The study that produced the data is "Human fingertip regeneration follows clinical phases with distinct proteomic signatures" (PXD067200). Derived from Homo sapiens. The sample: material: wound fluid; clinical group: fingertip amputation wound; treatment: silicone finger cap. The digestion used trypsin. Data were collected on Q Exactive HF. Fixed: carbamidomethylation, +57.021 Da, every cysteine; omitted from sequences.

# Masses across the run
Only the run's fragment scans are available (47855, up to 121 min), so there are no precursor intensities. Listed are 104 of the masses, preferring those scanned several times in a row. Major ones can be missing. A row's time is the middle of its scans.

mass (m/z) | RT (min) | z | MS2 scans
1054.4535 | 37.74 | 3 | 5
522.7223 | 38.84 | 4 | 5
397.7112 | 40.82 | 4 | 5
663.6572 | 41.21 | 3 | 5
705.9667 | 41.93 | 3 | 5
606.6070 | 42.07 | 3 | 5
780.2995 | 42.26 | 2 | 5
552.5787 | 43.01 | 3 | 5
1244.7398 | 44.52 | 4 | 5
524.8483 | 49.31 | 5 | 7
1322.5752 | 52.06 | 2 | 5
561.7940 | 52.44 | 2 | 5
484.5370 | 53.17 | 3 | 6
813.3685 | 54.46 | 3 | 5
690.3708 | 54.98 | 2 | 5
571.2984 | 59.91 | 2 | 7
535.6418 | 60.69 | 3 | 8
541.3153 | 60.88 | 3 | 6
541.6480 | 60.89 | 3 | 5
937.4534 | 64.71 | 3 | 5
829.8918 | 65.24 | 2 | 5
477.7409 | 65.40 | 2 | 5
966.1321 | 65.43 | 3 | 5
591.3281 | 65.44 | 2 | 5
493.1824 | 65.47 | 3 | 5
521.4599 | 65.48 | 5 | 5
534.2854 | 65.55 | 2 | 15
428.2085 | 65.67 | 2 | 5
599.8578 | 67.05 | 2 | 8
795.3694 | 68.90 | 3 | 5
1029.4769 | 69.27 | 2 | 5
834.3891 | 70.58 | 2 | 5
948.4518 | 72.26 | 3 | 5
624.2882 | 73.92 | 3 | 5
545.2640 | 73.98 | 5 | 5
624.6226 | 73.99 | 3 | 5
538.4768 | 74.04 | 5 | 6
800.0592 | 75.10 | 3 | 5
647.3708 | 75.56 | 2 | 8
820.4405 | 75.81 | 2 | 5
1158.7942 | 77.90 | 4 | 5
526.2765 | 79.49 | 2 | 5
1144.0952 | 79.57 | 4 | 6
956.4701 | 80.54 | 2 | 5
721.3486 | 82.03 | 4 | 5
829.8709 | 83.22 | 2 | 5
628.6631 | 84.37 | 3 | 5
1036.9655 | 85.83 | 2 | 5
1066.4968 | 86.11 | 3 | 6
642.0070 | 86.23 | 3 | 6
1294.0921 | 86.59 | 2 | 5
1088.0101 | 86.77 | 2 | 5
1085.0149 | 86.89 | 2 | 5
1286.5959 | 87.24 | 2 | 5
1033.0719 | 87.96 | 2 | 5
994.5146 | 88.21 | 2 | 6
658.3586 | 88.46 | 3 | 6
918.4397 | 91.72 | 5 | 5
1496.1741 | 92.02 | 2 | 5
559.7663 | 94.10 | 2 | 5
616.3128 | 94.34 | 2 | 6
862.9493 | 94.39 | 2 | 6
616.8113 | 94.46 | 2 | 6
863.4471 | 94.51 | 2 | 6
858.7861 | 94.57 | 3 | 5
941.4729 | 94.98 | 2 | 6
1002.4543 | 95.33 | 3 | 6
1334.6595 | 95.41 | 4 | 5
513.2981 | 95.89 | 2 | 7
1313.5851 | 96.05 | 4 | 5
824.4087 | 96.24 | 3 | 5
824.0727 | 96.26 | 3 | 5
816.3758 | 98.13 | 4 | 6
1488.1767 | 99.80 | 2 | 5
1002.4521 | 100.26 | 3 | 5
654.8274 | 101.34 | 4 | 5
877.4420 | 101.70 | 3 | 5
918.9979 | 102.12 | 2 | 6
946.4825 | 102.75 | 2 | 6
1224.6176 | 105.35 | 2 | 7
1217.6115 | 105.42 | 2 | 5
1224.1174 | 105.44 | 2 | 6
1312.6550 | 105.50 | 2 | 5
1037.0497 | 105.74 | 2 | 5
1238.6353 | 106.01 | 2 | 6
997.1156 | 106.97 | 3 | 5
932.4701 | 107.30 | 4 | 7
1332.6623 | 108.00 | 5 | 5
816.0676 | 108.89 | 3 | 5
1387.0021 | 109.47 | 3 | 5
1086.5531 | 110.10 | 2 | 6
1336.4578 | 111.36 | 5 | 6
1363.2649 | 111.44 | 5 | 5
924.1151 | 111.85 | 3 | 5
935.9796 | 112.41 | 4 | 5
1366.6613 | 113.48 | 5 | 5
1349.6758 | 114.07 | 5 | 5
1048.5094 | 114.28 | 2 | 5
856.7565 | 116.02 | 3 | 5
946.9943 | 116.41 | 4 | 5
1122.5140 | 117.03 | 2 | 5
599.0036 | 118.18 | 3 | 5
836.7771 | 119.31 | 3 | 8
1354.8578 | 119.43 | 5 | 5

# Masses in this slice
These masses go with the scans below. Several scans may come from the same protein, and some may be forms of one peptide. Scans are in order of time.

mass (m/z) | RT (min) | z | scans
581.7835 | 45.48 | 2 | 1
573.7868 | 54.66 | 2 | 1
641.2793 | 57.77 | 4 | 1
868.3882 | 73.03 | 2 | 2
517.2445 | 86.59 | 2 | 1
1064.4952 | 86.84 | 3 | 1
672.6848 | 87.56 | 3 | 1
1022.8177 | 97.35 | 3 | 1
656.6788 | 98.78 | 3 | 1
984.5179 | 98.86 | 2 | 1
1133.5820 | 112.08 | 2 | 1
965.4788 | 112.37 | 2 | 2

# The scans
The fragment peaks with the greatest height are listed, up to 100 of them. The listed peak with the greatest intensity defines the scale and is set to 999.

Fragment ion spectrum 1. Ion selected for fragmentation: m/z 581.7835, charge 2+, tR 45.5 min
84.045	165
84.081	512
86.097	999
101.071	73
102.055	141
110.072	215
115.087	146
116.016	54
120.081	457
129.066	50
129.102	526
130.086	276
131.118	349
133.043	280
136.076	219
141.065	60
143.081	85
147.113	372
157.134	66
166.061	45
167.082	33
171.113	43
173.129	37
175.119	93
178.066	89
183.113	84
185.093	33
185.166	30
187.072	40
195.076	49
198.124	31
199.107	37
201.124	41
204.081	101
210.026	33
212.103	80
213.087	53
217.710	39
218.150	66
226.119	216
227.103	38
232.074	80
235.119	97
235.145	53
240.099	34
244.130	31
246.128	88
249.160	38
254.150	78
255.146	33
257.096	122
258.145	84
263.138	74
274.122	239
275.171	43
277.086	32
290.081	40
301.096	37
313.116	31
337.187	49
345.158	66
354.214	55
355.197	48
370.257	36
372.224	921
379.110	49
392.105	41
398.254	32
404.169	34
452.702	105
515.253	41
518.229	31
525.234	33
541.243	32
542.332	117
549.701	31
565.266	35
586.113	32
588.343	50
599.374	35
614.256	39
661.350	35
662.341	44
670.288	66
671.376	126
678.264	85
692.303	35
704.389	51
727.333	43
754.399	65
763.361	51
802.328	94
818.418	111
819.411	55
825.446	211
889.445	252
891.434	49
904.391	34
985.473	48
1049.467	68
Identified fragments: 147.11 (y1), 275.17 (y2), 372.22 (y3), 542.33 (y5), 671.38 (y6), 818.42 (y7), 889.45 (y8), 1049.47 (y9), 525.23 (y9 2+), 274.12 (b2), 345.16 (b3), 678.26 (b6), 129.10 (y1-H2O), 130.09 (y1-NH3), 258.15 (y2-NH3), 354.21 (y3-H2O), 355.20 (y3-NH3), 825.45 (y8-CH4SO), 985.47 (y9-CH4SO), 614.26 (b6-CH4SO), 246.13 (a2), 379.11 (internal-CAM[Oxidation]), 84.05 (imm E-H2O), 84.08 (imm K-NH3), 86.10 (imm L/I), 101.07 (imm Q), 102.06 (imm E), 133.04 (imm C(cam))
Best match: ICAM[Oxidation]EGLPQK
ID confidence: 0.99
From: Afamin (AFM, P43652)

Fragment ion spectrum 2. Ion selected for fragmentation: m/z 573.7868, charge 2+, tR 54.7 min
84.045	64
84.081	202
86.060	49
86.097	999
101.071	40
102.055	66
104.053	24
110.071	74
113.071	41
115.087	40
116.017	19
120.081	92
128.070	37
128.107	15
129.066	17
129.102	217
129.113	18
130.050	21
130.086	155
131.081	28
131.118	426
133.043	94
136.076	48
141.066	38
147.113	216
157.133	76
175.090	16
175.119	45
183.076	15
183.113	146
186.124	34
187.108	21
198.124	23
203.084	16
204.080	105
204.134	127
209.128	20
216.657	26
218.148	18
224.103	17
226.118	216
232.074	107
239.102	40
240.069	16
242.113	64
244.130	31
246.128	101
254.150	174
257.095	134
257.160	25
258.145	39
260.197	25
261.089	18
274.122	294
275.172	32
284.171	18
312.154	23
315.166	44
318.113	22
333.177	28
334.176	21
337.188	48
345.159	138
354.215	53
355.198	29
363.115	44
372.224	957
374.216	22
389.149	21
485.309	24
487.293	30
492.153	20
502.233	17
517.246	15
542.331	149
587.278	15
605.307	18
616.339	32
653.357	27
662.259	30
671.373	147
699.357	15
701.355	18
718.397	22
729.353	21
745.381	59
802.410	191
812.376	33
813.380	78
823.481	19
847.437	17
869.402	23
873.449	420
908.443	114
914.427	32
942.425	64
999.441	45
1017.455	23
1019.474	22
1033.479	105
Compared with scan 1, the neutral mass is about 15.99 Da lighter. The peaks in common include scan 1's b2, b3, y1, y2, y3, y5 and y6. Moved by the same mass, divided by the ion's charge: that scan's b6 to 662.26, y7 to 802.41, y8 to 873.45, y9 to 1033.48, y9 2+ to 517.25.
Identified fragments: 147.11 (y1), 275.17 (y2), 372.22 (y3), 485.31 (y4), 542.33 (y5), 671.37 (y6), 802.41 (y7), 873.45 (y8), 1033.48 (y9), 517.25 (y9 2+), 274.12 (b2), 345.16 (b3), 662.26 (b6), 129.10 (y1-H2O), 130.09 (y1-NH3), 257.16 (y2-H2O), 258.15 (y2-NH3), 354.22 (y3-H2O), 355.20 (y3-NH3), 653.36 (y6-H2O), 246.13 (a2), 175.09 (internal-AM-CO), 198.12 (internal-PQ-CO), 203.08 (internal-AM), 204.08 (internal-CA-CO), 226.12 (internal-PQ), 232.07 (internal-CA), 261.09 (internal-ME), 318.11 (internal-MEG), 363.12 (internal-CAM), 389.15 (internal-AMEG), 84.05 (imm E-H2O), 84.08 (imm K-NH3), 86.10 (imm L/I), 101.07 (imm Q), 102.06 (imm E), 104.05 (imm M), 133.04 (imm C(cam))
Best match: ICAMEGLPQK
ID confidence: 0.99
From: Afamin (AFM, P43652)

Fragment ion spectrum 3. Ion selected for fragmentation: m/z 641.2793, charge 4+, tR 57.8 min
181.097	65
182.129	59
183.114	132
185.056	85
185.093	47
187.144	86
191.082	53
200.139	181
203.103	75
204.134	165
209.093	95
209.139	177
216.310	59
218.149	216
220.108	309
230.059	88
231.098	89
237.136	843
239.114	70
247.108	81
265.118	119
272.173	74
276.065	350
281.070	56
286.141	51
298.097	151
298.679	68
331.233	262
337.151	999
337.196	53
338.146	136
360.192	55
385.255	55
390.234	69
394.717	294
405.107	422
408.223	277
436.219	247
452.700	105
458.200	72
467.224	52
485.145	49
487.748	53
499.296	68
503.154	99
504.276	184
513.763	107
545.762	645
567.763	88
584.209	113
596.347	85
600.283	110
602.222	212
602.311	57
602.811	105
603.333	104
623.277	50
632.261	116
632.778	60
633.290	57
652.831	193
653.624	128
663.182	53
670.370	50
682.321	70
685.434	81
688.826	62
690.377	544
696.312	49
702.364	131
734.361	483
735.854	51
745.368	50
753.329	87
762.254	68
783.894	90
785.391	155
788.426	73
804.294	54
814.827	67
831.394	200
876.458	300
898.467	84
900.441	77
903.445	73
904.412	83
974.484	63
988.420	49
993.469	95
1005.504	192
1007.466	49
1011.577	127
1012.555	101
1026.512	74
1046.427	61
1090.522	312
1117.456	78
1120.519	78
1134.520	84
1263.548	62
Identified fragments: no assignments
Best match: no reliable match

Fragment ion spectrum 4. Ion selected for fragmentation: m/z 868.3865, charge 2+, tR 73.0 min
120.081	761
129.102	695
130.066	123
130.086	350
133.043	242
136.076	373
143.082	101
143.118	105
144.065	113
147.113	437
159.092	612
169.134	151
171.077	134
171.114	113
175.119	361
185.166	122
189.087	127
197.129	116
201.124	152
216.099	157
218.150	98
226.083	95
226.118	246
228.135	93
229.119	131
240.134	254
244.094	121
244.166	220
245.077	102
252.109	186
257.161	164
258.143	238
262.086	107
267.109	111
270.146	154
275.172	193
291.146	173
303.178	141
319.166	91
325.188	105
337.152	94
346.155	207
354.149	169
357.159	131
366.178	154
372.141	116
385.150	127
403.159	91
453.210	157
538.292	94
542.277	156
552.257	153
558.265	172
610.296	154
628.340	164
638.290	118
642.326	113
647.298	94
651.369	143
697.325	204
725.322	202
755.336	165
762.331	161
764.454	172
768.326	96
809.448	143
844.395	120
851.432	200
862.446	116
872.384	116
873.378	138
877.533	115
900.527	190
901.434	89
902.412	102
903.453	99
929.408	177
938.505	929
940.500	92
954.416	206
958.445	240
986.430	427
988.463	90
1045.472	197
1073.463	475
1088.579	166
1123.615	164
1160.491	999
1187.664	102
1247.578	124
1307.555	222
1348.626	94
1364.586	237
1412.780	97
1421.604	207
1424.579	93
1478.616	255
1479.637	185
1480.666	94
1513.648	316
Identified fragments: 175.12 (y1), 610.30 (y6), 725.32 (y7), 872.38 (y8), 929.41 (y9), 986.43 (y10), 1073.46 (y11), 1160.49 (y12), 1307.56 (y13), 1364.59 (y14), 1421.60 (y15), 1478.62 (y16), 258.14 (b3), 240.13 (b3-H2O), 558.27 (b7-H2O), 228.14 (internal-LGG), 120.08 (imm F)
Best match: GSLGGGFSSGGFS[Formyl]GGSFSR
ID confidence: 0.35
Other candidates: GSLGGGFSSGGFSGGSFS[Formyl]R (0.25); GSLGGGFSSGGFSGGS[Formyl]FSR (0.25)
From: Keratin, type I cytoskeletal 10 (KRT10, P13645) (or a close relative)

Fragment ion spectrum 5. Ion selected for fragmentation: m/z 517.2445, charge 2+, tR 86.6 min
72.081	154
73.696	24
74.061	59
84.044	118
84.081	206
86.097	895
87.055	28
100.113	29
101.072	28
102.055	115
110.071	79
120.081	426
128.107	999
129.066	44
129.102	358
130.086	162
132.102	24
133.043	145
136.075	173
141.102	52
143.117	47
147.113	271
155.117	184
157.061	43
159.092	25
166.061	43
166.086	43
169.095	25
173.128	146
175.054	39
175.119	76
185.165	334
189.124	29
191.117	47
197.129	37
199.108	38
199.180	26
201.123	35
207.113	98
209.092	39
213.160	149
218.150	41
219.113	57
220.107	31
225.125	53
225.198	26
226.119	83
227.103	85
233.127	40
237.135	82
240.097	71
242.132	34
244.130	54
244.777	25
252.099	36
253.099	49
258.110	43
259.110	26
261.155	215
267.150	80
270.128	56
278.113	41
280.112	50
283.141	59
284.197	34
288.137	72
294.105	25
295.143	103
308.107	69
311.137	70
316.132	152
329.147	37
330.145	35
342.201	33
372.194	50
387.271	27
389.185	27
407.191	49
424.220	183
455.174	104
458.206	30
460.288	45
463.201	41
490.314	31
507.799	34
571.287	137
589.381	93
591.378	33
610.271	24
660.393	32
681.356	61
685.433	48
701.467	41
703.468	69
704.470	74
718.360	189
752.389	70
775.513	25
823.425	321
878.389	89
Identified fragments: 147.11 (y1), 261.16 (y2), 424.22 (y3), 571.29 (y4), 718.36 (y5), 878.39 (y6), 316.13 (b2), 463.20 (b3), 610.27 (b4), 129.10 (y1-H2O), 130.09 (y1-NH3), 244.13 (y2-NH3), 407.19 (y3-NH3), 128.11 (a1), 288.14 (a2), 267.15 (internal-FF-CO), 278.11 (internal-YN), 280.11 (internal-CF-CO), 295.14 (internal-FF), 308.11 (internal-CF), 311.14 (internal-FY), 455.17 (internal-CFF), 458.21 (internal-FFY), 84.08 (imm K-NH3), 86.10 (imm L/I), 87.06 (imm N), 120.08 (imm F), 133.04 (imm C(cam)), 136.08 (imm Y)
Best match: [Acetyl]-LCFFYNK
ID confidence: 0.90
From: Afamin (AFM, P43652)

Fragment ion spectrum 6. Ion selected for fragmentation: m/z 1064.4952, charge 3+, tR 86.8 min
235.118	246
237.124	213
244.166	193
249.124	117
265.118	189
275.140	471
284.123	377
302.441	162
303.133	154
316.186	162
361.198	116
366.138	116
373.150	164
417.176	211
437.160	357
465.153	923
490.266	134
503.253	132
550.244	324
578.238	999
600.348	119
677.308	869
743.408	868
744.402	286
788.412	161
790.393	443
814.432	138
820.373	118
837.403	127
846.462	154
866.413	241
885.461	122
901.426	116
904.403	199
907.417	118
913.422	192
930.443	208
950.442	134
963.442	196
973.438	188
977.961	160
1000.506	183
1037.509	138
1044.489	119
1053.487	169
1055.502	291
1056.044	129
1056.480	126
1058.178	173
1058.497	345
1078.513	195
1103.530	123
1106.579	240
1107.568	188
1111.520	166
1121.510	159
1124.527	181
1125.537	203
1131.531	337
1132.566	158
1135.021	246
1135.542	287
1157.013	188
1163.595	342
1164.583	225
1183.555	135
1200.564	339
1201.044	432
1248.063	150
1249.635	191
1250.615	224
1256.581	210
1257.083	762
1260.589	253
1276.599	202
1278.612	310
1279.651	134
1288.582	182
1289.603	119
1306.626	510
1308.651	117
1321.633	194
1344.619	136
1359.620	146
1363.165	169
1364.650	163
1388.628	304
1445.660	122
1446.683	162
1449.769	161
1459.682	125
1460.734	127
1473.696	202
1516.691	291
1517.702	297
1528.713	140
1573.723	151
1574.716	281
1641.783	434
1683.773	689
Identified fragments: no assignments
Best match: unidentified

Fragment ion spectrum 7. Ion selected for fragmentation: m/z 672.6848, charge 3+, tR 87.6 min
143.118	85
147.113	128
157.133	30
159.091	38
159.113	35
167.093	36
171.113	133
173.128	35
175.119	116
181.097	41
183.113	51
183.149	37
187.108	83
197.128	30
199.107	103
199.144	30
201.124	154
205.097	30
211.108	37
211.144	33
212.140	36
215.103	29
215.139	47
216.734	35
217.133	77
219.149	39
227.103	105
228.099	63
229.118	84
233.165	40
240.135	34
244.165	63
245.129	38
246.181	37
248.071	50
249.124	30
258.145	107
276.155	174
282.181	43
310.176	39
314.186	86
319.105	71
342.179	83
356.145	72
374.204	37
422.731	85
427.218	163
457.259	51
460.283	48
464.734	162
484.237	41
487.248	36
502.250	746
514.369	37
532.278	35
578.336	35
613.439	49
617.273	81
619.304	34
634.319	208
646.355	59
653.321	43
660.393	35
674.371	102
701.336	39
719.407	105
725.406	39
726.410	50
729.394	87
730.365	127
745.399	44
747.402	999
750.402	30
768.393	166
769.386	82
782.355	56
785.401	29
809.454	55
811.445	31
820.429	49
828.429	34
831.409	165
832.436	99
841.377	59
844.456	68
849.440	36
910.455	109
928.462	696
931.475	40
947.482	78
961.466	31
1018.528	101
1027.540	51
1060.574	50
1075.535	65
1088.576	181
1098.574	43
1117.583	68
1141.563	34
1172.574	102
Identified fragments: 147.11 (y1), 276.16 (y2), 502.25 (y4), 617.27 (y5), 730.37 (y6), 831.41 (y7), 928.46 (y8), 464.73 (y8 2+), 1075.54 (y9), 1172.57 (y10), 487.25 (b5), 634.32 (b6), 747.40 (b7), 374.20 (b7 2+), 844.46 (b8), 422.73 (b8 2+), 1088.58 (b10), 258.15 (y2-H2O), 484.24 (y4-H2O), 910.46 (y8-H2O), 785.40 (y14-NH3 2+), 199.11 (b2-NH3), 729.39 (b7-H2O), 719.41 (a7), 1060.57 (a10), 183.15 (internal-LP-CO), 187.11 (internal-DV-CO), 197.13 (internal-TL-H2O), 201.12 (internal-LD-CO), 205.10 (internal-GF), 211.14 (internal-LP), 215.10 (internal-DV), 215.14 (internal-TL), 217.13 (internal-PF-CO), 227.10 (internal-PE), 229.12 (internal-LD), 245.13 (internal-PF), 342.18 (internal-PPF), 356.15 (internal-PEE), 427.22 (internal-PTLD)
Best match: KSDVGFLPPFPTLDPEEK
ID confidence: 0.99
From: Afamin (AFM, P43652)

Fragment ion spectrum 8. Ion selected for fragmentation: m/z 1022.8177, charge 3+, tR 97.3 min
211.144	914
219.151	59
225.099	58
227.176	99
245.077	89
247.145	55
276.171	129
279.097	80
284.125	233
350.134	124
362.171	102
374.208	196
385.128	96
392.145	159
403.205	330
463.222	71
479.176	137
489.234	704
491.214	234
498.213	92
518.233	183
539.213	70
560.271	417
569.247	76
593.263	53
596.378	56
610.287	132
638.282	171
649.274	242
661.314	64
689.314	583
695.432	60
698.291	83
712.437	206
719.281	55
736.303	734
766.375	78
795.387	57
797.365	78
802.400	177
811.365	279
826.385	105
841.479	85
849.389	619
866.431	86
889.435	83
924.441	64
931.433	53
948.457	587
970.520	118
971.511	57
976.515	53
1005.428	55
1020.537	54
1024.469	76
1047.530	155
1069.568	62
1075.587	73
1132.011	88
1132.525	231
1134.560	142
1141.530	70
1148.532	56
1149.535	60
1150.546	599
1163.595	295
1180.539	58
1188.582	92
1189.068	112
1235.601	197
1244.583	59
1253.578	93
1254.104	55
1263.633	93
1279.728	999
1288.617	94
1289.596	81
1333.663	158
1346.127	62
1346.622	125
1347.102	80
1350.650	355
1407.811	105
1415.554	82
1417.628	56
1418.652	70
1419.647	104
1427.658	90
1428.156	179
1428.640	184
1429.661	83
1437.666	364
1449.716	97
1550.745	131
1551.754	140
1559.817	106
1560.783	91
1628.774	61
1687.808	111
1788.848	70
Identified fragments: no assignments
Best match: unassigned

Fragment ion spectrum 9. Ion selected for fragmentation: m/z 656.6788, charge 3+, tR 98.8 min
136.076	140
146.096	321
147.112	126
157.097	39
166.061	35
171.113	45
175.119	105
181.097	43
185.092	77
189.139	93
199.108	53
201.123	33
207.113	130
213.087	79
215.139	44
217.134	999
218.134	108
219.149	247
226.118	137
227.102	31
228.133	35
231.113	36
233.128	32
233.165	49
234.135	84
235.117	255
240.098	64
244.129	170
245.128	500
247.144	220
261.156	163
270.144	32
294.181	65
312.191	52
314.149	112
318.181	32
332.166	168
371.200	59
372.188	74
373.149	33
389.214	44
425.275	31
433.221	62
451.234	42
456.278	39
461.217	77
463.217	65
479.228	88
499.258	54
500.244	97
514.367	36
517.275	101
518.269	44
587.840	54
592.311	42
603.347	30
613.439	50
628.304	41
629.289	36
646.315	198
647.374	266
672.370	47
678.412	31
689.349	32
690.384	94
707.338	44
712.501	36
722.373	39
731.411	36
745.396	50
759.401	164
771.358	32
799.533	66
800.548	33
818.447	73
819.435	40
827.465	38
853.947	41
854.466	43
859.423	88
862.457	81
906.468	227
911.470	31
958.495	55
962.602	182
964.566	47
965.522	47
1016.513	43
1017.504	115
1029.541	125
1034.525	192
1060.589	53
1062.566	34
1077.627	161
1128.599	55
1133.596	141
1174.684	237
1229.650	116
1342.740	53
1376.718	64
Identified fragments: 147.11 (y1), 261.16 (y2), 389.21 (y3), 517.28 (y4), 646.32 (y5), 759.40 (y6), 906.47 (y7), 1034.53 (y8), 1133.60 (y9), 1376.72 (y11), 745.40 (y12 2+), 862.46 (y14 2+), 245.13 (b2), 332.17 (b3), 479.23 (b4), 592.31 (b5), 707.34 (b6), 1062.57 (b9), 911.47 (b15 2+), 244.13 (y2-NH3), 372.19 (y3-NH3), 500.24 (y4-NH3), 628.30 (y5-H2O), 629.29 (y5-NH3), 371.20 (y6-H2O 2+), 1016.51 (y8-H2O), 1017.50 (y8-NH3), 853.95 (y14-NH3 2+), 314.15 (b3-H2O), 461.22 (b4-H2O), 146.10 (a1), 217.13 (a2), 451.23 (a4), 228.13 (internal-VQ), 456.28 (internal-IDKV), 463.22 (internal-SFID)
Best match: [Delta:H(2)C(2)]-FASFIDKVQFLEQQNK
ID confidence: 0.85
From: Keratin, type II cytoskeletal 4 (KRT4, P19013) (or a close relative)

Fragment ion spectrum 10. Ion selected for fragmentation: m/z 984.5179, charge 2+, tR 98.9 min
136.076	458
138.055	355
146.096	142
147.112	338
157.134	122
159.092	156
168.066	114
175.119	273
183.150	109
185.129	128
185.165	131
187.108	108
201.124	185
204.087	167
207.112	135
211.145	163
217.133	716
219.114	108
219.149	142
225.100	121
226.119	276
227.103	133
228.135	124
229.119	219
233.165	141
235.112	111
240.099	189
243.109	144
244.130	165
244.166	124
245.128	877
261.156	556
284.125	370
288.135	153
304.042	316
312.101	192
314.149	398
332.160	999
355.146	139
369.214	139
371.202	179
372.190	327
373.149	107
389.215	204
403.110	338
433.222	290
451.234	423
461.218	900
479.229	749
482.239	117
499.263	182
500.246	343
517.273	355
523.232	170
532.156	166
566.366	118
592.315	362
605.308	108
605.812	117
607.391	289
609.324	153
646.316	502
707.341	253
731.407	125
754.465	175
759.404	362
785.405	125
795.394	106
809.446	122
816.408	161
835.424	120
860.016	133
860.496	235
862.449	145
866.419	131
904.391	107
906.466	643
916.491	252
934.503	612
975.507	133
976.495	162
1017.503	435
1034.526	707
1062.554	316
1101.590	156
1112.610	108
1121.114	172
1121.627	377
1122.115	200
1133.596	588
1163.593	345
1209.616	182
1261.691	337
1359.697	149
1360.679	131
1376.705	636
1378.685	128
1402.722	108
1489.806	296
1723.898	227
Same neutral mass as scan 9, in a different charge state and at about the same time. Recurring here: scan 9's y4, y5, y6, y7, y8, y9, y11 and y14 2+.
Identified fragments: 147.11 (y1), 261.16 (y2), 389.22 (y3), 517.27 (y4), 646.32 (y5), 759.40 (y6), 906.47 (y7), 1034.53 (y8), 1133.60 (y9), 1261.69 (y10), 1376.71 (y11), 1489.81 (y12), 1723.90 (y14), 862.45 (y14 2+), 245.13 (b2), 332.16 (b3), 479.23 (b4), 592.32 (b5), 707.34 (b6), 835.42 (b7), 934.50 (b8), 1062.55 (b9), 1209.62 (b10), 244.13 (y2-NH3), 371.20 (y3-H2O), 372.19 (y3-NH3), 499.26 (y4-H2O), 500.25 (y4-NH3), 1017.50 (y8-NH3), 1359.70 (y11-NH3), 314.15 (b3-H2O), 461.22 (b4-H2O), 916.49 (b8-H2O), 146.10 (a1), 217.13 (a2), 451.23 (a4), 975.51 (parent-H2O 2+), 201.12 (internal-ID-CO), 228.14 (internal-VQ), 229.12 (internal-ID), 243.11 (internal-QN)
Best match: [Delta:H(2)C(2)]-FASFIDKVQFLEQQNK
ID confidence: 0.90
From: Keratin, type II cytoskeletal 4 (KRT4, P19013) (or a close relative)

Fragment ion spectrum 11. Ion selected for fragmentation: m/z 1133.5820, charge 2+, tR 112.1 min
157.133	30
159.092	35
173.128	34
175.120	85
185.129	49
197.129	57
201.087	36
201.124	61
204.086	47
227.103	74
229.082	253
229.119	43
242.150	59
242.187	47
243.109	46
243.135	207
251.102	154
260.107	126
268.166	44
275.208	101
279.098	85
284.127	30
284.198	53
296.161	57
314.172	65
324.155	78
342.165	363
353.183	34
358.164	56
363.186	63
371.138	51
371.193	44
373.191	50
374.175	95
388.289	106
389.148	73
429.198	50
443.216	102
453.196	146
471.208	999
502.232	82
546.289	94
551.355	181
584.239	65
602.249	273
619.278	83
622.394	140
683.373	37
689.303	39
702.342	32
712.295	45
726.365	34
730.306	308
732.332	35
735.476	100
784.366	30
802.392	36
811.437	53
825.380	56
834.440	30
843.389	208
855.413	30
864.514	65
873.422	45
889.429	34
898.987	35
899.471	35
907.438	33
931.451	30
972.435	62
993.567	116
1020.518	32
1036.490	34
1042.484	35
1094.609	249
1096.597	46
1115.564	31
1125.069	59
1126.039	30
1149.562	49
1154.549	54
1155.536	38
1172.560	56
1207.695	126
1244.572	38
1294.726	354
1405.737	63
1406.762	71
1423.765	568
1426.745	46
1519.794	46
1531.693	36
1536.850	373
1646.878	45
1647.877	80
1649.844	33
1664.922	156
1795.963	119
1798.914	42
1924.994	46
Identified fragments: 275.21 (y2), 388.29 (y3), 551.36 (y4), 622.39 (y5), 735.48 (y6), 864.51 (y7), 993.57 (y8), 1094.61 (y9), 1207.70 (y10), 1294.73 (y11), 1423.77 (y12), 1536.85 (y13), 1664.92 (y14), 1795.96 (y15), 1924.99 (y16), 229.08 (b2), 342.17 (b3), 471.21 (b4), 602.25 (b5), 730.31 (b6), 843.39 (b7), 972.44 (b8), 1172.56 (b10), 1531.69 (b13), 1647.88 (y14-NH3), 324.16 (b3-H2O), 453.20 (b4-H2O), 584.24 (b5-H2O), 712.30 (b6-H2O), 825.38 (b7-H2O), 1154.55 (b10-H2O), 201.09 (a2), 314.17 (a3), 443.22 (a4), 1125.07 (parent-NH3 2+), 157.13 (internal-LA-CO), 173.13 (internal-SL-CO), 185.13 (internal-LA), 201.12 (internal-SL), 229.12 (internal-DL), 242.15 (internal-QI), 242.19 (internal-LK), 243.14 (internal-LE), 260.11 (internal-MQ), 353.18 (internal-QIE-H2O), 371.14 (internal-EMQ-H2O), 371.19 (internal-QIE), 373.19 (internal-MQI), 374.18 (internal-LEM), 389.15 (internal-EMQ), 502.23 (internal-LEMQ)
Best match: [Acetyl]-ADLEMQIESLTEELAYLKK
ID confidence: 0.85
From: Keratin, type I cytoskeletal 10 (KRT10, P13645) (or a close relative)

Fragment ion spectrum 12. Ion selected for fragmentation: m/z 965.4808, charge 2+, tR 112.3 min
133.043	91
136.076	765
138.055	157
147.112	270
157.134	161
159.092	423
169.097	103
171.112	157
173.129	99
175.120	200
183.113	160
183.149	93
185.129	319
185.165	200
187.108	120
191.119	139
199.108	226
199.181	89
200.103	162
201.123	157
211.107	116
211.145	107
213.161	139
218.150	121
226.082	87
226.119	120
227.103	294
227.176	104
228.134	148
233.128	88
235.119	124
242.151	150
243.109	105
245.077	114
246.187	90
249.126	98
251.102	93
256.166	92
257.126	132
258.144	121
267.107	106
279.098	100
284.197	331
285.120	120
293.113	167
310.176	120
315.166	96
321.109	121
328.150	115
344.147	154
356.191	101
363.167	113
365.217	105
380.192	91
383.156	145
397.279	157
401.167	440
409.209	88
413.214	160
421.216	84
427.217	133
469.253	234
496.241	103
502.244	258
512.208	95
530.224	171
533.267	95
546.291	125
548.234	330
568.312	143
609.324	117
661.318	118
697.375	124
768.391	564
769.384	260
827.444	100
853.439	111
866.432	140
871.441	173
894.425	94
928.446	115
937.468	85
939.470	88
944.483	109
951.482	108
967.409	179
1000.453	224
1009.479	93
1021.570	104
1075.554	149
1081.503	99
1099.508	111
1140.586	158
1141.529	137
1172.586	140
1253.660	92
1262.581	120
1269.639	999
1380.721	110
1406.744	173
Against scan 7, this peptide measures about 86.09 Da lighter. The peaks in common include scan 7's y1, y4 and y10. Shifted by that mass: that scan's b5 to 401.17 (b4 here), b6 to 548.23 (b5 here), b7 to 661.32 (b6 here).
Identified fragments: 147.11 (y1), 502.24 (y4), 1172.59 (y10), 1269.64 (y11), 245.08 (b2), 344.15 (b3), 401.17 (b4), 548.23 (b5), 661.32 (b6), 258.14 (y2-H2O), 383.16 (b4-H2O), 530.22 (b5-H2O), 427.22 (internal-PTLD)
Best match: [Acetyl]-SDVGFLPPFPTLDPEEK
ID confidence: 0.80
From: Afamin (AFM, P43652), if the peptide is right

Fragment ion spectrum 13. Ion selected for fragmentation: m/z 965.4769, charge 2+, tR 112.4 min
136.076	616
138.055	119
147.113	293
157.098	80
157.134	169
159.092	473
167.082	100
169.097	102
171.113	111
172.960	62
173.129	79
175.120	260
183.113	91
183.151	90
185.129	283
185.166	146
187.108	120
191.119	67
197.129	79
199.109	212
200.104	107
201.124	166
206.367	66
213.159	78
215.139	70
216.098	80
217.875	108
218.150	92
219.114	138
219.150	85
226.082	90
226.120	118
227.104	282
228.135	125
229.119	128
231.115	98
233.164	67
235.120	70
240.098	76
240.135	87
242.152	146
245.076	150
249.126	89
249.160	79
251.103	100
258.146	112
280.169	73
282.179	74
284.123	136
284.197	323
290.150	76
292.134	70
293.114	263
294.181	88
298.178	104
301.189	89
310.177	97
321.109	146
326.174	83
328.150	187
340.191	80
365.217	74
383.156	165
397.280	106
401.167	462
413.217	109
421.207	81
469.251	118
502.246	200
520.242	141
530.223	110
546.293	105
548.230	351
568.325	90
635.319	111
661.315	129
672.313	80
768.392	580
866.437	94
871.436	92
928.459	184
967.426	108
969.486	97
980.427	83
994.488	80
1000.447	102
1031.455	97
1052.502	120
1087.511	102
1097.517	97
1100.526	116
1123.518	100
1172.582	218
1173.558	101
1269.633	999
Compared with scan 7, this peptide measures about 86.09 Da lighter. Recurring here: that scan's y1, y4, y8 and y10. Shifted by that mass: scan 7's b6 to 548.23 (b5 here), b7 to 661.32 (b6 here).
Identified fragments: 147.11 (y1), 502.25 (y4), 928.46 (y8), 1172.58 (y10), 1269.63 (y11), 635.32 (y11 2+), 245.08 (b2), 401.17 (b4), 548.23 (b5), 661.32 (b6), 258.15 (y2-H2O), 383.16 (b4-H2O), 530.22 (b5-H2O), 520.24 (a5)
Best match: [Acetyl]-SDVGFLPPFPTLDPEEK
ID confidence: 0.80
From: Afamin (AFM, P43652), if the peptide is right

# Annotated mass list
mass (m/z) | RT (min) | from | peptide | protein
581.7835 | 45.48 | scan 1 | ICAM[Oxidation]EGLPQK | AFM
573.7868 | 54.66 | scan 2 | ICAMEGLPQK | AFM
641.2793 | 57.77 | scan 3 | no label | -
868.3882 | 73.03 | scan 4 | GSLGGGFSSGGFS[Formyl]GGSFSR (site uncertain) | KRT10 (or a close relative)
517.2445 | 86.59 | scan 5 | [Acetyl]-LCFFYNK | AFM
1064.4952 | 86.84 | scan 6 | no label | -
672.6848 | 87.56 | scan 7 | KSDVGFLPPFPTLDPEEK | AFM
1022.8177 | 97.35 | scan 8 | no label | -
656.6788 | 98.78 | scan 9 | [Delta:H(2)C(2)]-FASFIDKVQFLEQQNK | KRT4 (or a close relative)
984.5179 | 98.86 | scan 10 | [Delta:H(2)C(2)]-FASFIDKVQFLEQQNK | KRT4 (or a close relative)
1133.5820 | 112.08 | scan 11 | [Acetyl]-ADLEMQIESLTEELAYLKK | KRT10 (or a close relative)
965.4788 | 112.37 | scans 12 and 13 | [Acetyl]-SDVGFLPPFPTLDPEEK (uncertain) | AFM, if the peptide is right

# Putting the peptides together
- Scans 1, 2, 5 and 7: 3 peptides of Afamin (AFM, P43652). These scans cover residues 98-107 and 123-147 of its 599 residues. Scans 12 and 13 may belong here too.
- Scans 4 and 11: 2 peptides of Keratin, type I cytoskeletal 10 (KRT10, P13645). These scans cover residues 41-59 and 267-285 of its 584 residues.